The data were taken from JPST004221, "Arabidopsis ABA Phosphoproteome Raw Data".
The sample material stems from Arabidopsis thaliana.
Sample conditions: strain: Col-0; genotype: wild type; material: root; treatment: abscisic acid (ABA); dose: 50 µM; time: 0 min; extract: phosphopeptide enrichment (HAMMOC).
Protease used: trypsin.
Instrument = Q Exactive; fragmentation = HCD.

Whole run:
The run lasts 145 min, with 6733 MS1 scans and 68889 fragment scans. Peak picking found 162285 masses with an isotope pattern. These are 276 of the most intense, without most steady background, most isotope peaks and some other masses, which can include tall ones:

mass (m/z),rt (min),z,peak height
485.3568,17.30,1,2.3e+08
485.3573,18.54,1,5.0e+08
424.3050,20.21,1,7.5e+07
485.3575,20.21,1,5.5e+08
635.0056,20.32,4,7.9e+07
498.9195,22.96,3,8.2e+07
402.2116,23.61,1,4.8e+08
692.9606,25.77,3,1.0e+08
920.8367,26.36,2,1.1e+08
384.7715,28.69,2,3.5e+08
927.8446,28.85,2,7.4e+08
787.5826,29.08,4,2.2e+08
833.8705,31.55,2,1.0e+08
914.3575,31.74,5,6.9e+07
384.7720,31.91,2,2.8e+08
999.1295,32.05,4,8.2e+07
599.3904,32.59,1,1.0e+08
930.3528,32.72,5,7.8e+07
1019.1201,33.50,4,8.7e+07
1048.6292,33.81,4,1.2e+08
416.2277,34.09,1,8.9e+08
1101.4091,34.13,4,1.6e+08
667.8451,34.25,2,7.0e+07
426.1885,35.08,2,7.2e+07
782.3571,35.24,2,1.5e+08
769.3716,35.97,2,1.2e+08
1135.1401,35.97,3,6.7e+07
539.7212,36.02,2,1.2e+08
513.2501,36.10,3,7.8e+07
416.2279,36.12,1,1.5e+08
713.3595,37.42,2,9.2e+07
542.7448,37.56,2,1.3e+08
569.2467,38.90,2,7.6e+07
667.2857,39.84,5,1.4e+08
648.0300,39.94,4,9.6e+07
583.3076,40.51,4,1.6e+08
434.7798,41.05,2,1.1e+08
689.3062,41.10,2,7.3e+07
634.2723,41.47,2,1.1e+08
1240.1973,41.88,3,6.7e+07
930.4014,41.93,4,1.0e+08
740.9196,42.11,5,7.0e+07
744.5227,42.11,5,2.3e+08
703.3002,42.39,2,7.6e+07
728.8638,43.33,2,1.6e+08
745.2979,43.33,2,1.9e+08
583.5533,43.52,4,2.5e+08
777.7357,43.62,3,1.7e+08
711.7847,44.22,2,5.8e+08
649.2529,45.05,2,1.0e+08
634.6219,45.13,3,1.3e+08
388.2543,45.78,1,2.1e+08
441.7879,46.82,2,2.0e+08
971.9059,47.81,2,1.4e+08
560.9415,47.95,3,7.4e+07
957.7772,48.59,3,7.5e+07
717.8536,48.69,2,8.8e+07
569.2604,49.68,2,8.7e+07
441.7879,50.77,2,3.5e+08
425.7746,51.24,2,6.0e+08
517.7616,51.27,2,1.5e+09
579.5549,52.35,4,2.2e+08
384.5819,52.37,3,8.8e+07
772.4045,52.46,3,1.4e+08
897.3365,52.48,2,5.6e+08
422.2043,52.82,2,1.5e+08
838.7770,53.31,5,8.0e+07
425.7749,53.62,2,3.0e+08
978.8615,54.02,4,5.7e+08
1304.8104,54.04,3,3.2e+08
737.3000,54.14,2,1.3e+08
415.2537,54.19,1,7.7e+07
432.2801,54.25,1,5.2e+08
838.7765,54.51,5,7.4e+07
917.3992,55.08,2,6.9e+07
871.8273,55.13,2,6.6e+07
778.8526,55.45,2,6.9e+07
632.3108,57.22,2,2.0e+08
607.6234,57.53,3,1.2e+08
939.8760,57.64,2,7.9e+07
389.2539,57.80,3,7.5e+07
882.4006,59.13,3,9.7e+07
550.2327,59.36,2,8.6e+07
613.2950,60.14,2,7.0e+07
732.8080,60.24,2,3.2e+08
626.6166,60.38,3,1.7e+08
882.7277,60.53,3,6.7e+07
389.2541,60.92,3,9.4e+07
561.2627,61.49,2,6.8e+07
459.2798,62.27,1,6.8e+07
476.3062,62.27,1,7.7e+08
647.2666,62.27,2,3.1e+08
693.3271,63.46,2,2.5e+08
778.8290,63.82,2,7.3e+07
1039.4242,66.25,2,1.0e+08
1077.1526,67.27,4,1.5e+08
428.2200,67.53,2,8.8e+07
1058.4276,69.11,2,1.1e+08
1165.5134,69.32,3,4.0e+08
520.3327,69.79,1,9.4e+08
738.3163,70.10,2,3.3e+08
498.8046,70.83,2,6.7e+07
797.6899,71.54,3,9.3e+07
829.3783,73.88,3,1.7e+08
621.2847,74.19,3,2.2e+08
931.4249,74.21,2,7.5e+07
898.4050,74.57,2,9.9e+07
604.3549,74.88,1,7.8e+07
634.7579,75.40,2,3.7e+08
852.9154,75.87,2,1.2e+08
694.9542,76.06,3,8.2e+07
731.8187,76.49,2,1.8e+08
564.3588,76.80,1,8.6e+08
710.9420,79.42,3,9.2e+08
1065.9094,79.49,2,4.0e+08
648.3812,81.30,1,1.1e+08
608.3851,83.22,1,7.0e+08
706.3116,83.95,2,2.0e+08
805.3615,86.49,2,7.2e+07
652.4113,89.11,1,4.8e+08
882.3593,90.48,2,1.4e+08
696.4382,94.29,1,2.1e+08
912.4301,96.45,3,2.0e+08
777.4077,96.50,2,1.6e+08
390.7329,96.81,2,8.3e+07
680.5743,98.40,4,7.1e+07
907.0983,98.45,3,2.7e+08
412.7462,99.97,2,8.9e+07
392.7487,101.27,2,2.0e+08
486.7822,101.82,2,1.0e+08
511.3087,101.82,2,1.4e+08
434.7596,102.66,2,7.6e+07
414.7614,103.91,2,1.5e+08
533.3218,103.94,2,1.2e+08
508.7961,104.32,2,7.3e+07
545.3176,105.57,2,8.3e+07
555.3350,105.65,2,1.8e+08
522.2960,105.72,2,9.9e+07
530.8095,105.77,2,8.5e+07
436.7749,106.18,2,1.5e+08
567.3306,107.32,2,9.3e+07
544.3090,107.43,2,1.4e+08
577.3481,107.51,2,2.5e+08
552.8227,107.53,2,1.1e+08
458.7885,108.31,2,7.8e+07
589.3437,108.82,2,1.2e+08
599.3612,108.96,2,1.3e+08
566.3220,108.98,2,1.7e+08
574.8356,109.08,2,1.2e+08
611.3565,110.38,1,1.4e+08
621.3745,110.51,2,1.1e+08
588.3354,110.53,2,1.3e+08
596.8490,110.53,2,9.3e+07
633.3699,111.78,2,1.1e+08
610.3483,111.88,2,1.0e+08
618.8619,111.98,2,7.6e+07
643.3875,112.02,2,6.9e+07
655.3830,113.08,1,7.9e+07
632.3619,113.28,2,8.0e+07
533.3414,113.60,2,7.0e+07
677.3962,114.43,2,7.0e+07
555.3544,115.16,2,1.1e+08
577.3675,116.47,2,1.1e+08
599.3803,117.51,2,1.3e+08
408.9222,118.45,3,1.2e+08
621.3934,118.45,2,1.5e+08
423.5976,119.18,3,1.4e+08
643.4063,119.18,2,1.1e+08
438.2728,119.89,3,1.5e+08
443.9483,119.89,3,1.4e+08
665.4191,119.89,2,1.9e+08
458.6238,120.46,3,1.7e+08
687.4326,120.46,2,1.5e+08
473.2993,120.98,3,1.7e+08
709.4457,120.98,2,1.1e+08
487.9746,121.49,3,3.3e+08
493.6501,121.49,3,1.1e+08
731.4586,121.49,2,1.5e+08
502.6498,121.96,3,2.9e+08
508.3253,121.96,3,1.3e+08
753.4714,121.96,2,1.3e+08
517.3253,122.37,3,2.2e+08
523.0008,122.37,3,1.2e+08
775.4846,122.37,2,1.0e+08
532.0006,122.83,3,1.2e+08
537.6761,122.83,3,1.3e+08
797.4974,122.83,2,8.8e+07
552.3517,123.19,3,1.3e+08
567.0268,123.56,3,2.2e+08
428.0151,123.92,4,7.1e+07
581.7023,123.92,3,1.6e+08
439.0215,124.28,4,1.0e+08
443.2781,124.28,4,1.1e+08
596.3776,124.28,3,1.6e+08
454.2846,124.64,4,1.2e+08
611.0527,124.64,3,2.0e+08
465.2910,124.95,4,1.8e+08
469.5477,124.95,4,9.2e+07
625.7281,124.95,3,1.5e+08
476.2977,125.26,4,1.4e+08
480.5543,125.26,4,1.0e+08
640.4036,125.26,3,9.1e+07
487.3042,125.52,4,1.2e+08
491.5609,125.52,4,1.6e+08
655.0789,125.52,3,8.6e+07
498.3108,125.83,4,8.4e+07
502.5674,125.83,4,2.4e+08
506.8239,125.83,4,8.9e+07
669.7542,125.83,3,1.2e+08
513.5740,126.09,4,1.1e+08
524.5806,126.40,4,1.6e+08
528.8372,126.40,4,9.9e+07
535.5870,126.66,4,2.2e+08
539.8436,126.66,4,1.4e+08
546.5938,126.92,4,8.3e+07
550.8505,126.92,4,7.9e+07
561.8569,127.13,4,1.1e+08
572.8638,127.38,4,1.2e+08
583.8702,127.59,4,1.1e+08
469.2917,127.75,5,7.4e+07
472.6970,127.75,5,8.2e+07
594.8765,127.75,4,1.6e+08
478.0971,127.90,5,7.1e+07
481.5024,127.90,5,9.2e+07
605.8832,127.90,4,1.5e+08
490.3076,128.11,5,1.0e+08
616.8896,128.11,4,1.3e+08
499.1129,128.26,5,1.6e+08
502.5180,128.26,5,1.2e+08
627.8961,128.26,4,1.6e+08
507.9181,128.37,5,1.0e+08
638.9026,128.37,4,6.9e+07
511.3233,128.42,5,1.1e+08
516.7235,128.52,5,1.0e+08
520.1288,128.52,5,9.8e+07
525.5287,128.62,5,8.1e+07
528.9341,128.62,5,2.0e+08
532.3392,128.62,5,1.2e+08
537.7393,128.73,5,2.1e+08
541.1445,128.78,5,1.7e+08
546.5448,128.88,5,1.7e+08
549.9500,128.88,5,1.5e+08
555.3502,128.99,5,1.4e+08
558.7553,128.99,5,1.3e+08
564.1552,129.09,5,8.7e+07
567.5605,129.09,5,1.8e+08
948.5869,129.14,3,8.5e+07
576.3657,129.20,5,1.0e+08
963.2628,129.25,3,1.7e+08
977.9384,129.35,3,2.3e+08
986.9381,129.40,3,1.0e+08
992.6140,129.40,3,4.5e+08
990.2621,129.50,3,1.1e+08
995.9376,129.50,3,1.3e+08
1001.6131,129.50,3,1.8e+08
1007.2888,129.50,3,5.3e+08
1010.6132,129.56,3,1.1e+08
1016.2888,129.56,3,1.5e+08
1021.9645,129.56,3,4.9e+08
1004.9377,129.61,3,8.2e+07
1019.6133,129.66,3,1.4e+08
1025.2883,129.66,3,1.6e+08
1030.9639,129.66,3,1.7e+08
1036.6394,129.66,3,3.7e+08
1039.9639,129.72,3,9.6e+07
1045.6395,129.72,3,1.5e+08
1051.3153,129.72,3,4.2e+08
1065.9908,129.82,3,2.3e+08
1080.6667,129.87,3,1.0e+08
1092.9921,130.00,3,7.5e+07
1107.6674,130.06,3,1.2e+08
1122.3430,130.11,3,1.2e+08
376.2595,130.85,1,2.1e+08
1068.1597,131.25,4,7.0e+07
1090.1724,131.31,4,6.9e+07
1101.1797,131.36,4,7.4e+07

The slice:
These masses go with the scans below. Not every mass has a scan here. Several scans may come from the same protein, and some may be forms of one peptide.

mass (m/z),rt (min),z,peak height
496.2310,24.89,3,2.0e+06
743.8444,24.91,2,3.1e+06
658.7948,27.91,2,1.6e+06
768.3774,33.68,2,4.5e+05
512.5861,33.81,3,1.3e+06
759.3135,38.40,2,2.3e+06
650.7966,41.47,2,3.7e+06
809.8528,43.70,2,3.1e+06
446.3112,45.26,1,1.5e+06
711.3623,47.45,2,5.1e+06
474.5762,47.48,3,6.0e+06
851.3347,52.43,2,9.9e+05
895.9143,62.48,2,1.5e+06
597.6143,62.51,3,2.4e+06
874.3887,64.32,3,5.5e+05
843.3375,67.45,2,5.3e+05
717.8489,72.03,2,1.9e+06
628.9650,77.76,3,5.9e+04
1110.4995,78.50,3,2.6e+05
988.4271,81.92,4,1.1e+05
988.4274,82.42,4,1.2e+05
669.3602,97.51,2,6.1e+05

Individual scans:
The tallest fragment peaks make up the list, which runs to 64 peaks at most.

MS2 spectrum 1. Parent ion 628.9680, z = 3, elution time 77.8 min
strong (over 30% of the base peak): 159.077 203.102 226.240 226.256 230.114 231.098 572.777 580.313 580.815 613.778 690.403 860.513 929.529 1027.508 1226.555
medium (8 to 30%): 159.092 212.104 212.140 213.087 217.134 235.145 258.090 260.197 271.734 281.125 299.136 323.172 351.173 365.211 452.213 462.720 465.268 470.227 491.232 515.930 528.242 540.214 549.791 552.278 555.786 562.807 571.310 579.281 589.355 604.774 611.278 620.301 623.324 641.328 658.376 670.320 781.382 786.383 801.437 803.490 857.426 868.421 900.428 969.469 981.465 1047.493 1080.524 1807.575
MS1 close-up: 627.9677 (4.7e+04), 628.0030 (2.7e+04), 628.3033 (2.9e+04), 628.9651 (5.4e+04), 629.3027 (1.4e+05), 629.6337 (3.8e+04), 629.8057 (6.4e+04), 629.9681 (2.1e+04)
Labelled peaks: y5 at 611.278 | y7 +GI at 781.382 | y8 +S at 868.421 | y9 +T at 969.469 | y11 +PC(+57.02) at 1226.555 | y11++ at 613.778 | y12++ +L at 670.320 | b2 +SA at 159.077 | b3 +A at 230.114 | y11-H2O++ at 604.774 | b3-H2O at 212.104 | b4-H2O at 299.136 | b7-H2O at 528.242 | b8-H2O at 641.328
Sequence: SAASAASLPC(+57.02)TSGIISS(+79.97)PK, probability 0.80; alternatively SAASAASLPC(+57.02)TSGIIS(+79.97)SPK, probability 0.10
Source protein: Myb-family transcription factor, putative (F16M22.4, Q9C548)

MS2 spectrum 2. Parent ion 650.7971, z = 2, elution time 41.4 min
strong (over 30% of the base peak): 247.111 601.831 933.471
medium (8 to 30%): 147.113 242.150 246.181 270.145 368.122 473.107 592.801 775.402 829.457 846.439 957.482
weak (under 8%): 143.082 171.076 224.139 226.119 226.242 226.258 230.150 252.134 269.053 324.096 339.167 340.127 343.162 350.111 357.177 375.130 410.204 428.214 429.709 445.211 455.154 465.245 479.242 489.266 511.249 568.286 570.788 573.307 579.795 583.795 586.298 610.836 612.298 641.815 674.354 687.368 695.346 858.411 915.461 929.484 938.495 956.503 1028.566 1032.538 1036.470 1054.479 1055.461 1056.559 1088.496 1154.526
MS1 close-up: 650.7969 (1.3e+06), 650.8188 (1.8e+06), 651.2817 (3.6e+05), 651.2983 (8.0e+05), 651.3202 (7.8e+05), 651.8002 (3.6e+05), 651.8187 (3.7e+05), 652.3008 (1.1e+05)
Labelled peaks: y2 +PM at 247.111 | y4 +PT at 445.211 | y5 +K at 573.307 | y6 +T at 674.354 | y7 +T at 775.402 | y8 +A at 846.439 | y9 +S at 933.471 | y10 +V at 1032.538 | b2 +S(+79.97)T at 269.053 | b3 +V at 368.122 | b4 +S at 455.154 | b10 at 1054.479 | y9-H2O at 915.461 | b2-H3PO4 at 171.076 | b3-H3PO4 at 270.145 | b3-H2O at 350.111 | b4-H3PO4 at 357.177 | b5-H3PO4 at 428.214 | b10-H3PO4 at 956.503 | b10-H2O at 1036.470 | a3 at 340.127
Sequence: S(+79.97)TVSATTKPTPM, probability 0.85; alternatively ST(+79.97)VSATTKPTPM, probability 0.10
Source protein: Flocculation FLO11-like protein (AXX17_At2g37080, A0A178VZ51)

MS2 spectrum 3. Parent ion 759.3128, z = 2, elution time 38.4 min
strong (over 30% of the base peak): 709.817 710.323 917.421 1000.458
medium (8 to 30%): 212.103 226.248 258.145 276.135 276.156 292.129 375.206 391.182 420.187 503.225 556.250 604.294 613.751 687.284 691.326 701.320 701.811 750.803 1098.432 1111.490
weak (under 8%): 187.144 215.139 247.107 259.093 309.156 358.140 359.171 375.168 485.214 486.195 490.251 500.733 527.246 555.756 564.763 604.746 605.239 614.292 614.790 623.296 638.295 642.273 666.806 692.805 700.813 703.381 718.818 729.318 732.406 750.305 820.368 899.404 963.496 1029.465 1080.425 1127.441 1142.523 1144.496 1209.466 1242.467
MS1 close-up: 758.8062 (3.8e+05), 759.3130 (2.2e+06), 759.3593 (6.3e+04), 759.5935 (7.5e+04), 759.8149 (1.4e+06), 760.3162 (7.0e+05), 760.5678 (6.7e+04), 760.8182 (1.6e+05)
Labelled peaks: y2 +EK at 276.156 | y3 +D at 391.182 | y4 +V at 490.251 | y5 +N at 604.294 | y6 +S at 691.326 | y7 +E at 820.368 | y8 +P at 917.421 | y9 +T(+79.97) at 1098.432 | y10++ +Q at 613.751 | y11++ +F at 687.284 | b3 +SGF at 292.129 | b4 +Q at 420.187 | b10 at 1127.441 | b11 +D at 1242.467 | y2-H2O at 258.145 | y8-H2O at 899.404 | y9-H3PO4 at 1000.458 | y9-H2O at 1080.425 | y9-H3PO4++ at 500.733 | y10-NH3 at 1209.466 | y10-H3PO4++ at 564.763 | y10-H2O++ at 604.746 | y10-NH3++ at 605.239 | y11-H3PO4++ at 638.295 | y12-H3PO4++ at 666.806 | b5-H3PO4 at 503.225 | b7-H3PO4 at 729.318 | b10-H3PO4 at 1029.465 | b11-H3PO4 at 1144.496 | parent-H3PO4++ at 710.323 | parent-H2O++ at 750.305 | parent-NH3++ at 750.803 | internal FQ at 276.135 | internal PESNV at 527.246 | internal PESNVD at 642.273
Sequence: SGFQT(+79.97)PESNVDEK, probability 0.99
Source protein: Dbj|BAA91724.1 (Q9LT05)

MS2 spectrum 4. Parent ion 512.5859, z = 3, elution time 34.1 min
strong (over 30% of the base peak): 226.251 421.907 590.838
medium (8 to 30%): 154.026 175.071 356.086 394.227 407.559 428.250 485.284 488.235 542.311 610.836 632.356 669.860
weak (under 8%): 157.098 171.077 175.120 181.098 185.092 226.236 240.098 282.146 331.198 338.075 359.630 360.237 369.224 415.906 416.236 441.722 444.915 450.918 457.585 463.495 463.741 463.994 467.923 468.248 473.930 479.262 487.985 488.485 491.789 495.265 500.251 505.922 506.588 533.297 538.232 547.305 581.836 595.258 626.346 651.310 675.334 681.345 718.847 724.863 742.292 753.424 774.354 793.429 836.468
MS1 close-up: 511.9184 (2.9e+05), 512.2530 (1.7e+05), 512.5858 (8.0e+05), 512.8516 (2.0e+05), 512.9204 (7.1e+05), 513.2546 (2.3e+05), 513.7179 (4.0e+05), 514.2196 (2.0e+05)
Labelled peaks: y3 +PSK at 331.198 | y4 +P at 428.250 | y9++ at 491.789 | y10++ +T at 542.311 | y11++ +P at 590.838 | y11+++ at 394.227 | y12++ +T(+79.97) at 681.345 | y13++ +S at 724.863 | b2 +SS at 175.071 | b3 +T(+79.97) at 356.086 | y3-H2O++ at 157.098 | y11-H2O++ at 581.836 | y12-H3PO4++ at 632.356 | b3-H2O at 338.075 | parent-H2O+++ at 506.588 | internal PPS at 282.146
Sequence: SST(+79.97)PTSRPTLPPSK, probability 0.99
Source protein: Flocculation FLO11-like protein (AXX17_At2g37080, A0A178VZ51)

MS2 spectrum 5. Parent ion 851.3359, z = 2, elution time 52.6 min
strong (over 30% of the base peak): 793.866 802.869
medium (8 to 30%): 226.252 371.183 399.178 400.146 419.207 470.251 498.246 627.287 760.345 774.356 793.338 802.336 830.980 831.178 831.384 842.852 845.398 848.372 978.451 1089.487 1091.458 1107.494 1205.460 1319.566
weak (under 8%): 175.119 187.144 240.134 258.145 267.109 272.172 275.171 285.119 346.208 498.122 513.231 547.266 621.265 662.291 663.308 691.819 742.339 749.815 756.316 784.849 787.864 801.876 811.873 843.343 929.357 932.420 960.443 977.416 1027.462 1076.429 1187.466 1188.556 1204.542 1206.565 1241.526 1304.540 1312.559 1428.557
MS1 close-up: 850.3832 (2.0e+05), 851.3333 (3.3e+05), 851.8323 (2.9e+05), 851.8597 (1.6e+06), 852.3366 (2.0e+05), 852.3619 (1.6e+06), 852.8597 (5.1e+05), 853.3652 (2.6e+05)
Labelled peaks: y1 +R at 175.119 | y3 +PM(+15.99) at 419.207 | y4 +Q at 547.266 | y5 +D at 662.291 | y6 +W at 848.372 | y7 +E at 977.416 | y8 +N at 1091.458 | y9 +I at 1204.542 | y10 +D at 1319.566 | b4 at 498.122 | y8-CH4SO at 1027.462 | b3-H3PO4 at 285.119 | b4-H3PO4 at 400.146 | b5-H3PO4 at 513.231 | b7-H3PO4 at 756.316 | parent-H3PO4++ at 802.336
Sequence: S(+79.97)SQDINEWDQPM(+15.99)R, probability 0.65; alternatively SS(+79.97)QDINEWDQPM(+15.99)R, probability 0.35
Source protein: Uncharacterized protein (AN1_LOCUS24596, A0A5S9YAR6)

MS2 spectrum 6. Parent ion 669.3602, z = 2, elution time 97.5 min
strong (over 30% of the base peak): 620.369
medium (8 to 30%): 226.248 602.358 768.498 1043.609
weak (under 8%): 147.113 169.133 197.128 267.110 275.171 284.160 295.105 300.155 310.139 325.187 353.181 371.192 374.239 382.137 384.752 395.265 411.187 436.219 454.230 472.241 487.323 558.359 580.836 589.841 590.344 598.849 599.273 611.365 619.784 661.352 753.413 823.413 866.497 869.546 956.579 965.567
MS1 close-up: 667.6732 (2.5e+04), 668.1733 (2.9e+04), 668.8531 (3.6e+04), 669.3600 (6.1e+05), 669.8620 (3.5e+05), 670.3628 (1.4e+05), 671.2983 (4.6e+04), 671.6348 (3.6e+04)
Labelled peaks: y1 +K at 147.113 | y3 +GA at 275.171 | y4 +V at 374.239 | y5 +L at 487.323 | y6 +A at 558.359 | y8 +PL at 768.498 | y8++ at 384.752 | y9 +T at 869.546 | y10 +S at 956.579 | y11 +S at 1043.609 | b2 +T(+79.97)L at 295.105 | b3 +S at 382.137 | b2-H3PO4 at 197.128 | b3-H3PO4 at 284.160 | b4-H3PO4 at 371.192 | b5-H3PO4 at 472.241 | b8-H3PO4 at 753.413 | b9-H3PO4 at 866.497 | b10-H3PO4 at 965.567 | a2 at 267.110 | parent-H3PO4++ at 620.369 | internal PLAL at 395.265
Sequence: T(+79.97)LSSTPLALVGAK, probability 0.99
Source protein: Chloride channel protein CLC-a (CLC-A, P92941) (or a close relative)

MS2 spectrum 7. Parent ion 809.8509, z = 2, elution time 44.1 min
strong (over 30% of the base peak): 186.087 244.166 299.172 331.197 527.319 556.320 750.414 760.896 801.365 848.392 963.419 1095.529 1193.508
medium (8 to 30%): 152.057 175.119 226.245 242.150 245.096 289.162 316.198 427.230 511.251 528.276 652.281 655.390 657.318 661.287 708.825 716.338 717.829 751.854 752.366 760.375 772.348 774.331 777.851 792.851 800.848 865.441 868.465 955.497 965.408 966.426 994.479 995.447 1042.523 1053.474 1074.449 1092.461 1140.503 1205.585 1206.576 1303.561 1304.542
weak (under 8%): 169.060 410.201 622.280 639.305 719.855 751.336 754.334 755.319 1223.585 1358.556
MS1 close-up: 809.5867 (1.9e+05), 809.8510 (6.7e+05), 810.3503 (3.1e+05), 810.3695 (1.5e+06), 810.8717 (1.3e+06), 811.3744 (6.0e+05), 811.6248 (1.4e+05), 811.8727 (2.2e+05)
Labelled peaks: y1 +R at 175.119 | y2 +N at 289.162 | y5 +PAV at 556.320 | y6 +V at 655.390 | y10 at 1053.474 | y11 +S at 1140.503 | y12 +Y at 1303.561 | y12++ at 652.281 | y14++ +PM(+15.99) at 774.331 | y9-H3PO4 at 868.465 | y10-H3PO4 at 955.497 | y11-H3PO4 at 1042.523 | y12-H3PO4 at 1205.585 | b10-H3PO4 at 965.408 | parent-CH4SO++ at 777.851 | parent-H2O++ at 800.848
Sequence: APM(+15.99)YSSGS(+79.97)SVPAVNR, probability 0.45; alternatively APM(+15.99)YSSGSS(+79.97)VPAVNR, probability 0.40; alternatively APM(+15.99)YSS(+79.97)GSSVPAVNR, probability 0.10
Source protein: Flocculation FLO11-like protein (AXX17_At2g37080, A0A178VZ51)

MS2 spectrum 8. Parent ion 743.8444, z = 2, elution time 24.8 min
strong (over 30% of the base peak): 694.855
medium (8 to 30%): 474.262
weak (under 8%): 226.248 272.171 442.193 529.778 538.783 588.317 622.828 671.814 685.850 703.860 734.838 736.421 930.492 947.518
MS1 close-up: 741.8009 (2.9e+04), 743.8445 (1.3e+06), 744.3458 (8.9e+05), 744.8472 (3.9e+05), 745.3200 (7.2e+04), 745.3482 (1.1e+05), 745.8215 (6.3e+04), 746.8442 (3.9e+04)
Labelled peaks: y2 +PR at 272.171 | y7 at 736.421 | y10 +PGG at 947.518 | y10++ at 474.262 | y11++ +E at 538.783 | y12++ +V at 588.317 | y13++ +S(+79.97) at 671.814 | y10-NH3 at 930.492 | y11-H2O++ at 529.778 | y13-H3PO4++ at 622.828 | b5-H3PO4 at 442.193 | parent-H3PO4++ at 694.855 | parent-H2O++ at 734.838
Sequence: SGS(+79.97)VEPGGPPGGRPR, probability 0.90
Source protein: Flocculation FLO11-like protein (AXX17_At2g37080, A0A178VZ51)

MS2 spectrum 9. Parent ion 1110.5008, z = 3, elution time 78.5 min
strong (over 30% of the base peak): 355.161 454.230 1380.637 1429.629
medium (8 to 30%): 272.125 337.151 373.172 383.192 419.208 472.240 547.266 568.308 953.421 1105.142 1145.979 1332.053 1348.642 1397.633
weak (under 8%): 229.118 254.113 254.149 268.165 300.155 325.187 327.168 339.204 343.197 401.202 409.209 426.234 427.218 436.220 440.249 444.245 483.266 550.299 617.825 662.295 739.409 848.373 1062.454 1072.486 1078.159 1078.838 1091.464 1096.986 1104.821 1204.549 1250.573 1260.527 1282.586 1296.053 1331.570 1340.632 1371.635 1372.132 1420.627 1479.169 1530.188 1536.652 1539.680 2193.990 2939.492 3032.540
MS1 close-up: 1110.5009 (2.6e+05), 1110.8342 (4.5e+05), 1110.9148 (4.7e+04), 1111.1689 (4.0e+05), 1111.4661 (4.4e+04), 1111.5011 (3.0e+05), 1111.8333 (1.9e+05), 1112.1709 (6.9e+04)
Labelled peaks: y3 +PM(+15.99)R at 419.208 | y4 +Q at 547.266 | y5 +D at 662.295 | y6 +W at 848.373 | y8 +NE at 1091.464 | y9 +I at 1204.549 | y18++ at 1145.979 | y20++ +TQ at 1260.527 | y21++ +A at 1296.053 | y22++ +A at 1331.570 | y24++ +PV at 1429.629 | y25++ +V at 1479.169 | b3 +EAA at 272.125 | b4 +T at 373.172 | b5 +V at 472.240 | b8 +PVA at 739.409 | y4-CH4SO at 483.266 | y18-H3PO4++ at 1096.986 | y22-H3PO4++ at 1282.586 | y24-H3PO4++ at 1380.637 | y24-CH4SO++ at 1397.633 | y24-H2O++ at 1420.627 | b3-H2O at 254.113 | b4-H2O at 355.161 | b5-H2O at 454.230 | a5 at 444.245 | parent-NH3+++ at 1104.821 | internal DI at 229.118 | internal PVA at 268.165 | internal TQP at 327.168 | internal PVAA at 339.204 | internal AATV at 343.197 | internal PVAAT at 440.249 | internal PVAATQ at 568.308
Sequence: EAATVPVAATQPSYNKSS(+79.97)QDINEWDQPM(+15.99)R, probability 0.45; alternatively EAATVPVAATQPSYNKS(+79.97)SQDINEWDQPM(+15.99)R, probability 0.30; alternatively EAATVPVAATQPS(+79.97)YNKSSQDINEWDQPM(+15.99)R, probability 0.15
Source protein: Uncharacterized protein (AN1_LOCUS24596, A0A5S9YAR6)

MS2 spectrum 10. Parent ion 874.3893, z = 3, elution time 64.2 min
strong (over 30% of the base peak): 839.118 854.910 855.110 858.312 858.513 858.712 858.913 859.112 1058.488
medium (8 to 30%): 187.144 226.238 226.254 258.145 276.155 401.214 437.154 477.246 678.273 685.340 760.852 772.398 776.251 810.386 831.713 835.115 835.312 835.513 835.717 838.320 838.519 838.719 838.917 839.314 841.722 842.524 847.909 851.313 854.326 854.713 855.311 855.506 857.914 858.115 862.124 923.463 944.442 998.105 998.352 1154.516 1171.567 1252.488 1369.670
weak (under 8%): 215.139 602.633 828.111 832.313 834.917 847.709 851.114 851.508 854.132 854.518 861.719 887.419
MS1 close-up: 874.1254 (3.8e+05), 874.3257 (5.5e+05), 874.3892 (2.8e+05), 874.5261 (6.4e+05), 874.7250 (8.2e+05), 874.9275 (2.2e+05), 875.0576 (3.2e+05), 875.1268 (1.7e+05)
Labelled peaks: no assignments
Sequence: none found

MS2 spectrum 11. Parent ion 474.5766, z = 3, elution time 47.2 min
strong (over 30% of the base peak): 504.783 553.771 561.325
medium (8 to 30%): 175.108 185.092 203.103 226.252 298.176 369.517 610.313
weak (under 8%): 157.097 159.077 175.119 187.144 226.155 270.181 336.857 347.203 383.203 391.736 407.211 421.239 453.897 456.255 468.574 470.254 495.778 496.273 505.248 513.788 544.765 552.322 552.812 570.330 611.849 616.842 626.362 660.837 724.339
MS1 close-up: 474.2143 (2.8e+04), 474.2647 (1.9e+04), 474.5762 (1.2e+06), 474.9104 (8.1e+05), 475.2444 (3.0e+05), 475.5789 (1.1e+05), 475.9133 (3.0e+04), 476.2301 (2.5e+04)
Labelled peaks: y1 +R at 175.119 | y3 +AT at 347.203 | y6 +PLS(+79.97) at 724.339 | y8++ +ER at 505.248 | y9++ +P at 553.771 | y9+++ at 369.517 | y10++ +L at 610.313 | y10+++ at 407.211 | y11++ +T at 660.837 | b2 +TT at 203.103 | y6-H3PO4 at 626.362 | y7-H3PO4++ at 391.736 | y8-H3PO4++ at 456.255 | y9-H3PO4++ at 504.783 | y9-H2O++ at 544.765 | y10-H3PO4++ at 561.325 | y11-H3PO4++ at 611.849 | b2-H2O at 185.092 | b3-H2O at 298.176 | a2 at 175.108 | parent-H2O+++ at 468.574 | internal PER at 383.203
Sequence: TTLPERPLS(+79.97)ATR, probability 0.95
Source protein: Flocculation FLO11-like protein (AXX17_At2g37080, A0A178VZ51)

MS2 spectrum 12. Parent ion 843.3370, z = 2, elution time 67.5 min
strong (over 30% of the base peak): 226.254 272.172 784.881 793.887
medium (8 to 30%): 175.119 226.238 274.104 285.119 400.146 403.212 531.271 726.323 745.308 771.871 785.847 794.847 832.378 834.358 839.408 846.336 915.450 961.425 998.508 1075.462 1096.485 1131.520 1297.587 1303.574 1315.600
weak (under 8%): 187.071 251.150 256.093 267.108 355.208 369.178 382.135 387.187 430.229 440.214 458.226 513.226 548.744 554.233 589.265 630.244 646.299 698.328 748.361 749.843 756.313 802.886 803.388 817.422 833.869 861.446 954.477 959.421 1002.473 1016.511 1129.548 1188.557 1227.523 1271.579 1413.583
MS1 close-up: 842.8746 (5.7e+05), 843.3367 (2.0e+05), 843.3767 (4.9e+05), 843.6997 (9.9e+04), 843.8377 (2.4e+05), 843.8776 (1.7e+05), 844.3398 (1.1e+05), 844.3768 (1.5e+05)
Labelled peaks: y1 +R at 175.119 | y3 +PM at 403.212 | y4 +Q at 531.271 | y5 +D at 646.299 | y6 +W at 832.378 | y7 +E at 961.425 | y8 +N at 1075.462 | y9 +I at 1188.557 | y10 +D at 1303.574 | b3-H3PO4 at 285.119 | b4-H3PO4 at 400.146 | b5-H3PO4 at 513.226 | b7-H3PO4 at 756.313 | b12-H3PO4 at 1413.583
Sequence: S(+79.97)SQDINEWDQPMR, probability 0.70; alternatively SS(+79.97)QDINEWDQPMR, probability 0.30
Source protein: Uncharacterized protein (AN1_LOCUS24596, A0A5S9YAR6)

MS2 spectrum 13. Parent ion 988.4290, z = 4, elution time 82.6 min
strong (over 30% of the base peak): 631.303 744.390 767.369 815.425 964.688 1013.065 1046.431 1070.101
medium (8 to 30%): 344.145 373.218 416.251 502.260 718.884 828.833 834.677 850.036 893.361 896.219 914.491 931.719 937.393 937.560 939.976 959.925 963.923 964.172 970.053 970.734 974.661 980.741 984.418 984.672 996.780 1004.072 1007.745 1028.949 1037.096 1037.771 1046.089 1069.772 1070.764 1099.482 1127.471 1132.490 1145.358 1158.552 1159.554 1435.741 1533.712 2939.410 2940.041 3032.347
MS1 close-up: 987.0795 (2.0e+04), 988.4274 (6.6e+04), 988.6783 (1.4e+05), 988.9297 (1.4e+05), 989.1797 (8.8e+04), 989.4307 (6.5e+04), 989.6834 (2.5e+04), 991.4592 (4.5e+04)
Labelled peaks: y3 +TPR at 373.218 | y4 +E at 502.260 | y5 +E at 631.303 | y6 +I at 744.390 | y7 +A at 815.425 | y8 +V at 914.491 | y10 +DE at 1158.552 | y17++ at 1028.949 | b3 +DDL at 344.145 | b22+++ at 931.719 | b23+++ +D at 970.053 | b24+++ +E at 1013.065 | b25+++ +V at 1046.089 | b26+++ +A at 1069.772 | b10-H3PO4 at 1159.554 | parent-H3PO4++++ at 963.923 | parent-H3PO4++++ isotope at 964.172 | b25+++ isotope at 1046.431 | b26+++ isotope at 1070.101
Sequence: DDLVDKYS(+79.97)LQEDQHQPQHEDYEDEVAIEETPR, probability 0.85; alternatively DDLVDKY(+79.97)SLQEDQHQPQHEDYEDEVAIEETPR, probability 0.05
Source protein: Uncharacterized protein (AN1_LOCUS24596, A0A5S9YAR6)

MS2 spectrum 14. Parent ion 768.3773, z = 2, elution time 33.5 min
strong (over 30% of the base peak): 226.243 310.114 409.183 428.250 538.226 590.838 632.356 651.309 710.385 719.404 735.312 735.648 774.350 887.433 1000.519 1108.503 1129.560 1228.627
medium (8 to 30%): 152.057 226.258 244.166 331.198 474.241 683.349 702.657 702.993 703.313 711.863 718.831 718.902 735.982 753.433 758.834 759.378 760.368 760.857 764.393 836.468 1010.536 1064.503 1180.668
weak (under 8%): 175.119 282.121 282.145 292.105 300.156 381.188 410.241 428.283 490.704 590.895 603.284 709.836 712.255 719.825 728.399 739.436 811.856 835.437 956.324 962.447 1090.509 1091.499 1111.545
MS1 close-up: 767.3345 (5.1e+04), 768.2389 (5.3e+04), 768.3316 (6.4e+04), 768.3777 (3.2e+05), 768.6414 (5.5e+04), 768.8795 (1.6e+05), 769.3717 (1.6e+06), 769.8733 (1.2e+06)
The same neutral mass as scan 4, at another charge. Shared peaks include scan 4's y3, y4 and y11++.
Labelled peaks: y3 +PSK at 331.198 | y4 +P at 428.250 | y7 +PTL at 739.436 | y11 at 1180.668 | y11++ at 590.838 | b10 at 1108.503 | b11++ +P at 603.284 | y4-H2O at 410.241 | y12-H3PO4++ at 632.356 | b10-H3PO4 at 1010.536 | parent-H2O++ at 759.378 | internal PPS at 282.145
Sequence: SST(+79.97)PTSRPTLPPSK, probability 0.75; alternatively S(+79.97)STPTSRPTLPPSK, probability 0.10
Source protein: Flocculation FLO11-like protein (AXX17_At2g37080, A0A178VZ51)

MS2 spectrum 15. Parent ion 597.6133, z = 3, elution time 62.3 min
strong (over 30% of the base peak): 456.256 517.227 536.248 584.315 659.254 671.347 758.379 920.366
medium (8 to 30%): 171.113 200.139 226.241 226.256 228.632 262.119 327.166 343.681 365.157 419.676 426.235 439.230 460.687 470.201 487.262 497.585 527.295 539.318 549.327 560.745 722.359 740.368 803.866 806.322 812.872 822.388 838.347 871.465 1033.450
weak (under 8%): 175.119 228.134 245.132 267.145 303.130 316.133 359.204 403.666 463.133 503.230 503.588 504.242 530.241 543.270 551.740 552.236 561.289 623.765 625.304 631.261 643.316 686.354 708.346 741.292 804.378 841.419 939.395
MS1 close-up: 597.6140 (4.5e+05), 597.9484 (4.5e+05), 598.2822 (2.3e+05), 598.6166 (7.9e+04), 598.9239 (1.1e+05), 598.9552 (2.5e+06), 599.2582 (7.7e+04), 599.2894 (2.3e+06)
Labelled peaks: y1 +R at 175.119 | y3 +PS at 359.204 | y4 +P at 456.256 | y4++ at 228.632 | y5 +A at 527.295 | y6 +G at 584.315 | y7 +S at 671.347 | y8 +S at 758.379 | y9 +I at 871.465 | b4 at 463.133 | b6 +PV at 659.254 | b7 +F at 806.322 | b7++ at 403.666 | b8 +N at 920.366 | b8++ at 460.687 | b9 +I at 1033.450 | b9++ at 517.227 | b10++ +S at 560.745 | y4-NH3 at 439.230 | y8-H2O at 740.368 | b4-H3PO4 at 365.157 | b7-H3PO4 at 708.346 | b8-H3PO4 at 822.388 | b10-H2O++ at 551.740 | b10-NH3++ at 552.236 | b12-H2O++ at 623.765 | a6 at 631.261 | internal NI-CO at 200.139 | internal NI at 228.134 | internal FN at 262.119 | internal SSGA at 303.130
Sequence: HGTS(+79.97)PVFNISSGAPPSR, probability 0.85; alternatively HGT(+79.97)SPVFNISSGAPPSR, probability 0.10
Source protein: Flocculation FLO11-like protein (AXX17_At2g37080, A0A178VZ51)

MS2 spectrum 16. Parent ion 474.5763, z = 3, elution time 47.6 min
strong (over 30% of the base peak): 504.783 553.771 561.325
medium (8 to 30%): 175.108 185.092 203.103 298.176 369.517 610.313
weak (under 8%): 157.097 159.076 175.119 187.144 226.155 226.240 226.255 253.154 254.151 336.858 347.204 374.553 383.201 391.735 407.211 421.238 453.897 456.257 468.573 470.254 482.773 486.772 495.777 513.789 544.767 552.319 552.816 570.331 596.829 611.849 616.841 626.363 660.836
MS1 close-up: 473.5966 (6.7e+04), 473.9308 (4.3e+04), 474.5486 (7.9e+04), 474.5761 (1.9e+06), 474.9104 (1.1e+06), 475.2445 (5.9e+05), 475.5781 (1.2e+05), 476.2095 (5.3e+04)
The same precursor as scan 11 and at about the same time. The peaks in common include scan 11's b2, y1, y3, y9++, y9+++, y10++, y10+++ and y11++.
Labelled peaks: y1 +R at 175.119 | y3 +AT at 347.204 | y9++ at 553.771 | y9+++ at 369.517 | y10++ +L at 610.313 | y10+++ at 407.211 | y11++ +T at 660.836 | b2 +TT at 203.103 | y6-H3PO4 at 626.363 | y7-H3PO4++ at 391.735 | y8-H3PO4++ at 456.257 | y9-H3PO4++ at 504.783 | y9-H2O++ at 544.767 | y10-H3PO4++ at 561.325 | y11-H3PO4++ at 611.849 | b2-H2O at 185.092 | b3-H2O at 298.176 | a2 at 175.108 | parent-H2O+++ at 468.573 | internal PER at 383.201
Sequence: TTLPERPLS(+79.97)ATR, probability 0.95
Source protein: Flocculation FLO11-like protein (AXX17_At2g37080, A0A178VZ51)

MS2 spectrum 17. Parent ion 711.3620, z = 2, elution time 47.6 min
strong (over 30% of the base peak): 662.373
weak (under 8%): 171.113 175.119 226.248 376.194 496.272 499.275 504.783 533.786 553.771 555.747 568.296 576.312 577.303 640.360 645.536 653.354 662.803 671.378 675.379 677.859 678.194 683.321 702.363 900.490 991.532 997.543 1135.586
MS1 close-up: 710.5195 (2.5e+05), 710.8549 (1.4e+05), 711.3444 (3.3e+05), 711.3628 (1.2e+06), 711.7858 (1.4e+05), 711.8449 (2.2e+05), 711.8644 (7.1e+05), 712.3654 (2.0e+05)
Labelled peaks: y1 +R at 175.119 | y9++ at 553.771 | y9-H3PO4++ at 504.783 | parent-H3PO4++ at 662.373 | parent-H2O++ at 702.363
Sequence: TTLPERPLS(+79.97)ATR, probability 0.45; alternatively TTLPERPLSAT(+79.97)R, probability 0.15
Source protein: Flocculation FLO11-like protein (AXX17_At2g37080, A0A178VZ51), if the peptide is right

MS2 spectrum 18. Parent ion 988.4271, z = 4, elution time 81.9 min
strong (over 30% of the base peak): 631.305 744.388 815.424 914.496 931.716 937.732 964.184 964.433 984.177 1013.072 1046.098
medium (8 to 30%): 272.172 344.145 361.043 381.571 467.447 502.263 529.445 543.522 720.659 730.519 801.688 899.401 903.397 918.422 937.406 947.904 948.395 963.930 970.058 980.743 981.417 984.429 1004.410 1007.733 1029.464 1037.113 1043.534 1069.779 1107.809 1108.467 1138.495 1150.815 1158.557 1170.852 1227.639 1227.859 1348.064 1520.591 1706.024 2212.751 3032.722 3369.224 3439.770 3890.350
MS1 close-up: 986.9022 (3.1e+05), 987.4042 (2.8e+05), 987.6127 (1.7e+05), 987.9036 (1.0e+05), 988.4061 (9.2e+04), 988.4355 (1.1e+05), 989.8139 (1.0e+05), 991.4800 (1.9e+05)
Same precursor as scan 13. The peaks in common include that scan's b25+++, b26+++, y4, y5, y6, y7, y8 and y10.
Labelled peaks: y2 +PR at 272.172 | y4 +ET at 502.263 | y5 +E at 631.305 | y6 +I at 744.388 | y7 +A at 815.424 | y8 +V at 914.496 | y9 +E at 1043.534 | y10 +D at 1158.557 | b3 +DDL at 344.145 | b15++ at 947.904 | b22+++ at 931.716 | b23+++ +D at 970.058 | b24+++ +E at 1013.072 | b25+++ +V at 1046.098 | b26+++ +A at 1069.779 | b8-H3PO4 at 918.422 | parent-H3PO4++++ at 963.930 | parent-NH3++++ at 984.177 | parent-H3PO4++++ isotope at 964.184 | parent-H3PO4++++ 2nd isotope at 964.433 | parent-NH3++++ isotope at 984.429
Sequence: DDLVDKYS(+79.97)LQEDQHQPQHEDYEDEVAIEETPR, probability 0.80
Source protein: Uncharacterized protein (AN1_LOCUS24596, A0A5S9YAR6), if the peptide is right

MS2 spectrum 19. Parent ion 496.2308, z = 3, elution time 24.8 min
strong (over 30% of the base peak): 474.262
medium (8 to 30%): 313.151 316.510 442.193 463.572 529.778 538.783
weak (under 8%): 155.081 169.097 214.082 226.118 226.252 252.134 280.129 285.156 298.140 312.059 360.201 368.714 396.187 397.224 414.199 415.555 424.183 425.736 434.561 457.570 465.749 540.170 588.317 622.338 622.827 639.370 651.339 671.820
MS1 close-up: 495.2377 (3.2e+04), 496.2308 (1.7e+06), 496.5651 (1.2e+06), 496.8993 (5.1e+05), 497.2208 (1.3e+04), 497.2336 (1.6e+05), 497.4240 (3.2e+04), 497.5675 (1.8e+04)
Same neutral mass as scan 8, at another charge and at about the same time. The peaks in common include that scan's y10++, y11++, y12++ and y13++.
Labelled peaks: y6 at 639.370 | y7++ +P at 368.714 | y8++ +G at 397.224 | y9++ +G at 425.736 | y10++ +P at 474.262 | y11++ +E at 538.783 | y12++ +V at 588.317 | y13++ +S(+79.97) at 671.820 | b3 +SGS(+79.97) at 312.059 | b5 +VE at 540.170 | y6-NH3 at 622.338 | y7-NH3++ at 360.201 | y10-NH3++ at 465.749 | y11-H2O++ at 529.778 | y13-H3PO4++ at 622.827 | y14-H3PO4++ at 651.339 | b3-H3PO4 at 214.082 | b4-H3PO4 at 313.151 | b5-H3PO4 at 442.193 | parent-H3PO4+++ at 463.572 | internal PG at 155.081 | internal GPP at 252.134
Sequence: SGS(+79.97)VEPGGPPGGRPR, probability 0.99
Source protein: Flocculation FLO11-like protein (AXX17_At2g37080, A0A178VZ51)

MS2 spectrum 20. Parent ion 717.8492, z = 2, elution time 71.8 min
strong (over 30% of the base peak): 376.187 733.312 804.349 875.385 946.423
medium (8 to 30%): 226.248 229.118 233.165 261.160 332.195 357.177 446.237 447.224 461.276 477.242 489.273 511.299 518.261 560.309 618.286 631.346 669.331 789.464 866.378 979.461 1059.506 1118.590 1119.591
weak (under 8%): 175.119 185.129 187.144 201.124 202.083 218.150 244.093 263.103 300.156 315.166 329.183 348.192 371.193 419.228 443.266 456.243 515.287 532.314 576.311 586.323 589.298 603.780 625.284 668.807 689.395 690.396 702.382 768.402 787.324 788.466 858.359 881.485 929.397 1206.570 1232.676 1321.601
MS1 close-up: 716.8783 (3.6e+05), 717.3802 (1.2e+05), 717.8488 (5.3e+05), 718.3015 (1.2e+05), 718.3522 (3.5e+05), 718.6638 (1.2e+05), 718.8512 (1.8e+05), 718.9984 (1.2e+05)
Labelled peaks: y1 +R at 175.119 | y5 at 511.299 | y8 +STS(+79.97) at 866.378 | y9 +L at 979.461 | b3 +GAD at 244.093 | b4 +L at 357.177 | b5 +V at 456.243 | y8-H3PO4 at 768.402 | y9-H3PO4 at 881.485 | a4 at 329.183
Sequence: GADLVLSTS(+79.97)PPAAR, probability 0.35; alternatively GADLVLS(+79.97)TSPPAAR, probability 0.30; alternatively GADLVLST(+79.97)SPPAAR, probability 0.05
Source protein: Small ribosomal subunit protein bS20c (AT9943_LOCUS11094, A0A7G2ELT2), if the peptide is right
Further peaks fit a co-eluting peptide: NSIDDVVLVGGSTR (2+, m/z 716.38): b2 at 202.083 | b3 at 315.166 | y5 at 477.242 | y6 at 576.311 | y7 at 689.395 | y8 at 788.466

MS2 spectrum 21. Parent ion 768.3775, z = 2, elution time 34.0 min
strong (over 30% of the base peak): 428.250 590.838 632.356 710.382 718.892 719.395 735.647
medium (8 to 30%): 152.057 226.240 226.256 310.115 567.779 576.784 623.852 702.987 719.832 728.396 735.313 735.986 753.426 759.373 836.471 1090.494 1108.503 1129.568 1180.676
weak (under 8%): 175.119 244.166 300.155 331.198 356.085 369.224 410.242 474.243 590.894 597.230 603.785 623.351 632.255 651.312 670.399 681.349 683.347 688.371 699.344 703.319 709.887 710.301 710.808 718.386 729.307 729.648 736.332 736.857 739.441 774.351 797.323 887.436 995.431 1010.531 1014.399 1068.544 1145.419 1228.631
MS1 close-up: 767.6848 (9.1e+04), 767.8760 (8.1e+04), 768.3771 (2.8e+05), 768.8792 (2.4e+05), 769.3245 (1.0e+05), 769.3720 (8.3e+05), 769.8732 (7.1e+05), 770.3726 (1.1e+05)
The same neutral mass as scan 4, at another charge and at about the same time. Shared peaks include that scan's b3, y3, y4, y11++ and y12++.
Labelled peaks: y3 +PSK at 331.198 | y4 +P at 428.250 | y7 +PTL at 739.441 | y11 at 1180.676 | y11++ at 590.838 | y12++ +T(+79.97) at 681.349 | b3 +SST(+79.97) at 356.085 | b7 at 797.323 | b9 +PT at 995.431 | b10 +L at 1108.503 | y4-H2O at 410.242 | y12-H3PO4++ at 632.356 | b7-H3PO4 at 699.344 | b10-H3PO4 at 1010.531 | b10-H2O at 1090.494 | parent-H3PO4++ at 719.395 | parent-H2O++ at 759.373
Sequence: SST(+79.97)PTSRPTLPPSK, probability 0.85
Source protein: Flocculation FLO11-like protein (AXX17_At2g37080, A0A178VZ51)

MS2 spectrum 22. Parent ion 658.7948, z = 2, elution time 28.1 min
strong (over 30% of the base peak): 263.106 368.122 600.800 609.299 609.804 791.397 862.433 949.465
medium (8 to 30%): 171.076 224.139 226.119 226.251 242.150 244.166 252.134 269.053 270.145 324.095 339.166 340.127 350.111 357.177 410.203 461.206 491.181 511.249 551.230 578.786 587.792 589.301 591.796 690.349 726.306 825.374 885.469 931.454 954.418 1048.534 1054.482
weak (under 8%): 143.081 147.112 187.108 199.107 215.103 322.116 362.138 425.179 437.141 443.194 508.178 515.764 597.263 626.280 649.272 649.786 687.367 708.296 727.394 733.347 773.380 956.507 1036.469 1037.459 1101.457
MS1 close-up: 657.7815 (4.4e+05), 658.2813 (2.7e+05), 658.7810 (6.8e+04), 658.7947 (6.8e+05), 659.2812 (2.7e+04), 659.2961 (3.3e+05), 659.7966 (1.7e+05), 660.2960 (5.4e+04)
Against scan 2, this peptide measures about 16.00 Da heavier. The peaks in common include scan 2's b2, b3 and b10. Moved by the same mass: that scan's y2 to 263.106, y4 to 461.206, y5 to 589.301, y6 to 690.349, y7 to 791.397.
Labelled peaks: y2 +PM(+15.99) at 263.106 | y4 +PT at 461.206 | y5 +K at 589.301 | y6 +T at 690.349 | y7 +T at 791.397 | y8 +A at 862.433 | y9 +S at 949.465 | y10 +V at 1048.534 | b2 +S(+79.97)T at 269.053 | b3 +V at 368.122 | b10 at 1054.482 | y2-CH4SO at 199.107 | y4-H2O at 443.194 | y7-CH4SO at 727.394 | y7-H2O at 773.380 | y9-CH4SO at 885.469 | y9-H2O at 931.454 | y10-H2O++ at 515.764 | b2-H3PO4 at 171.076 | b3-H3PO4 at 270.145 | b3-H2O at 350.111 | b4-H3PO4 at 357.177 | b4-H2O at 437.141 | b5-H2O at 508.178 | b10-H3PO4 at 956.507 | b10-H2O at 1036.469 | b10-NH3 at 1037.459 | a3 at 340.127 | parent-H3PO4++ at 609.804 | parent-H2O++ at 649.786 | internal VS at 187.108
Sequence: S(+79.97)TVSATTKPTPM(+15.99), probability 0.60; alternatively ST(+79.97)VSATTKPTPM(+15.99), probability 0.35
Source protein: Flocculation FLO11-like protein (AXX17_At2g37080, A0A178VZ51)

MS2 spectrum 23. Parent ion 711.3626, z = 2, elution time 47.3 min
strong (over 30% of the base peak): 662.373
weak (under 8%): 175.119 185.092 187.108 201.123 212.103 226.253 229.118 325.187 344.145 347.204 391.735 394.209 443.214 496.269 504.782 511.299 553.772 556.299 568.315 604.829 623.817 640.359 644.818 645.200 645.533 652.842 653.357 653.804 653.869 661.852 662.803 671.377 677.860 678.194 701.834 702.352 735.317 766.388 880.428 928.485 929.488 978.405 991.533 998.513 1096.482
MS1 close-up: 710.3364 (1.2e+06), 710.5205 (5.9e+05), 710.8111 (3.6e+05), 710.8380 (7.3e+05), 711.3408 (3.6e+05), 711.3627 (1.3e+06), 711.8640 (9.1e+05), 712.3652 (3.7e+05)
Same neutral mass as scan 11, in a different charge state and at about the same time. Recurring here: that scan's y1, y3 and y9++.
Labelled peaks: y1 +R at 175.119 | y3 +AT at 347.204 | y7 at 880.428 | y9++ +PE at 553.772 | y7-H3PO4++ at 391.735 | y9-H3PO4++ at 504.782 | b2-H2O at 185.092 | parent-H3PO4++ at 662.373 | parent-H2O++ at 702.352
Sequence: TTLPERPLS(+79.97)ATR, probability 0.85
Source protein: Flocculation FLO11-like protein (AXX17_At2g37080, A0A178VZ51)

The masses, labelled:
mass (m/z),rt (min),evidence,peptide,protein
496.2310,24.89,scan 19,SGS(+79.97)VEPGGPPGGRPR,Flocculation FLO11-like protein (A0A178VZ51)
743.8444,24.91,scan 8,SGS(+79.97)VEPGGPPGGRPR,Flocculation FLO11-like protein (A0A178VZ51)
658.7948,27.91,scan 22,S(+79.97)TVSATTKPTPM(+15.99) (site uncertain),Flocculation FLO11-like protein (A0A178VZ51)
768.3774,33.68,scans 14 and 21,SST(+79.97)PTSRPTLPPSK,Flocculation FLO11-like protein (A0A178VZ51)
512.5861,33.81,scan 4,SST(+79.97)PTSRPTLPPSK,Flocculation FLO11-like protein (A0A178VZ51)
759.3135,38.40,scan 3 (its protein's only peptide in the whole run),SGFQT(+79.97)PESNVDEK,Dbj|BAA91724.1 (Q9LT05) (rests on one peptide)
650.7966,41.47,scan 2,S(+79.97)TVSATTKPTPM (site uncertain),Flocculation FLO11-like protein (A0A178VZ51)
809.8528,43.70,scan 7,APM(+15.99)YSSGS(+79.97)SVPAVNR (site uncertain),Flocculation FLO11-like protein (A0A178VZ51)
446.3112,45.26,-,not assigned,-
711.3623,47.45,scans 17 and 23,TTLPERPLS(+79.97)ATR,Flocculation FLO11-like protein (A0A178VZ51)
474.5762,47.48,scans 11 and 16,TTLPERPLS(+79.97)ATR,Flocculation FLO11-like protein (A0A178VZ51)
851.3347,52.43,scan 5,S(+79.97)SQDINEWDQPM(+15.99)R (site uncertain),Uncharacterized protein (A0A5S9YAR6)
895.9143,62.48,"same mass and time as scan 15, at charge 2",HGTS(+79.97)PVFNISSGAPPSR (site uncertain),Flocculation FLO11-like protein (A0A178VZ51)
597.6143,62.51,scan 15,HGTS(+79.97)PVFNISSGAPPSR (site uncertain),Flocculation FLO11-like protein (A0A178VZ51)
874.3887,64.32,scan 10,not assigned,-
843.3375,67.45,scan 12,S(+79.97)SQDINEWDQPMR (site uncertain),Uncharacterized protein (A0A5S9YAR6)
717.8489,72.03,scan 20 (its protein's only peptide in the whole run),GADLVLSTS(+79.97)PPAAR (only a guess),"Small ribosomal subunit protein bS20c (A0A7G2ELT2), if the peptide is right (rests on one peptide)"
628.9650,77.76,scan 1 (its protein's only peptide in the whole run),SAASAASLPC(+57.02)TSGIISS(+79.97)PK (site uncertain),F16M22.4 (rests on one peptide)
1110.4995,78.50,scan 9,EAATVPVAATQPSYNKSS(+79.97)QDINEWDQPM(+15.99)R (site uncertain),Uncharacterized protein (A0A5S9YAR6)
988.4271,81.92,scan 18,DDLVDKYS(+79.97)LQEDQHQPQHEDYEDEVAIEETPR (uncertain),"Uncharacterized protein (A0A5S9YAR6), if the peptide is right"
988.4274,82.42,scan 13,DDLVDKYS(+79.97)LQEDQHQPQHEDYEDEVAIEETPR (site uncertain),Uncharacterized protein (A0A5S9YAR6)
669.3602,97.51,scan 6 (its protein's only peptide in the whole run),T(+79.97)LSSTPLALVGAK,CLC-A (or a close relative) (rests on one peptide)

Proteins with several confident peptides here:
- Scans 2, 4, 7, 8, 11, 14, 15, 16, 19, 21, 22 and 23: 6 peptides of Flocculation FLO11-like protein (AXX17_At2g37080, A0A178VZ51). These scans cover residues 68-84, 227-238, 295-308, 389-400, 410-424 and 435-449 of its 607 residues. Scan 17 may belong here too.
- Scans 5, 9, 12 and 13: 3 peptides of Uncharacterized protein (AN1_LOCUS24596, A0A5S9YAR6). These scans cover residues 184-215 and 252-280 of its 455 residues. Scan 18 may belong here too.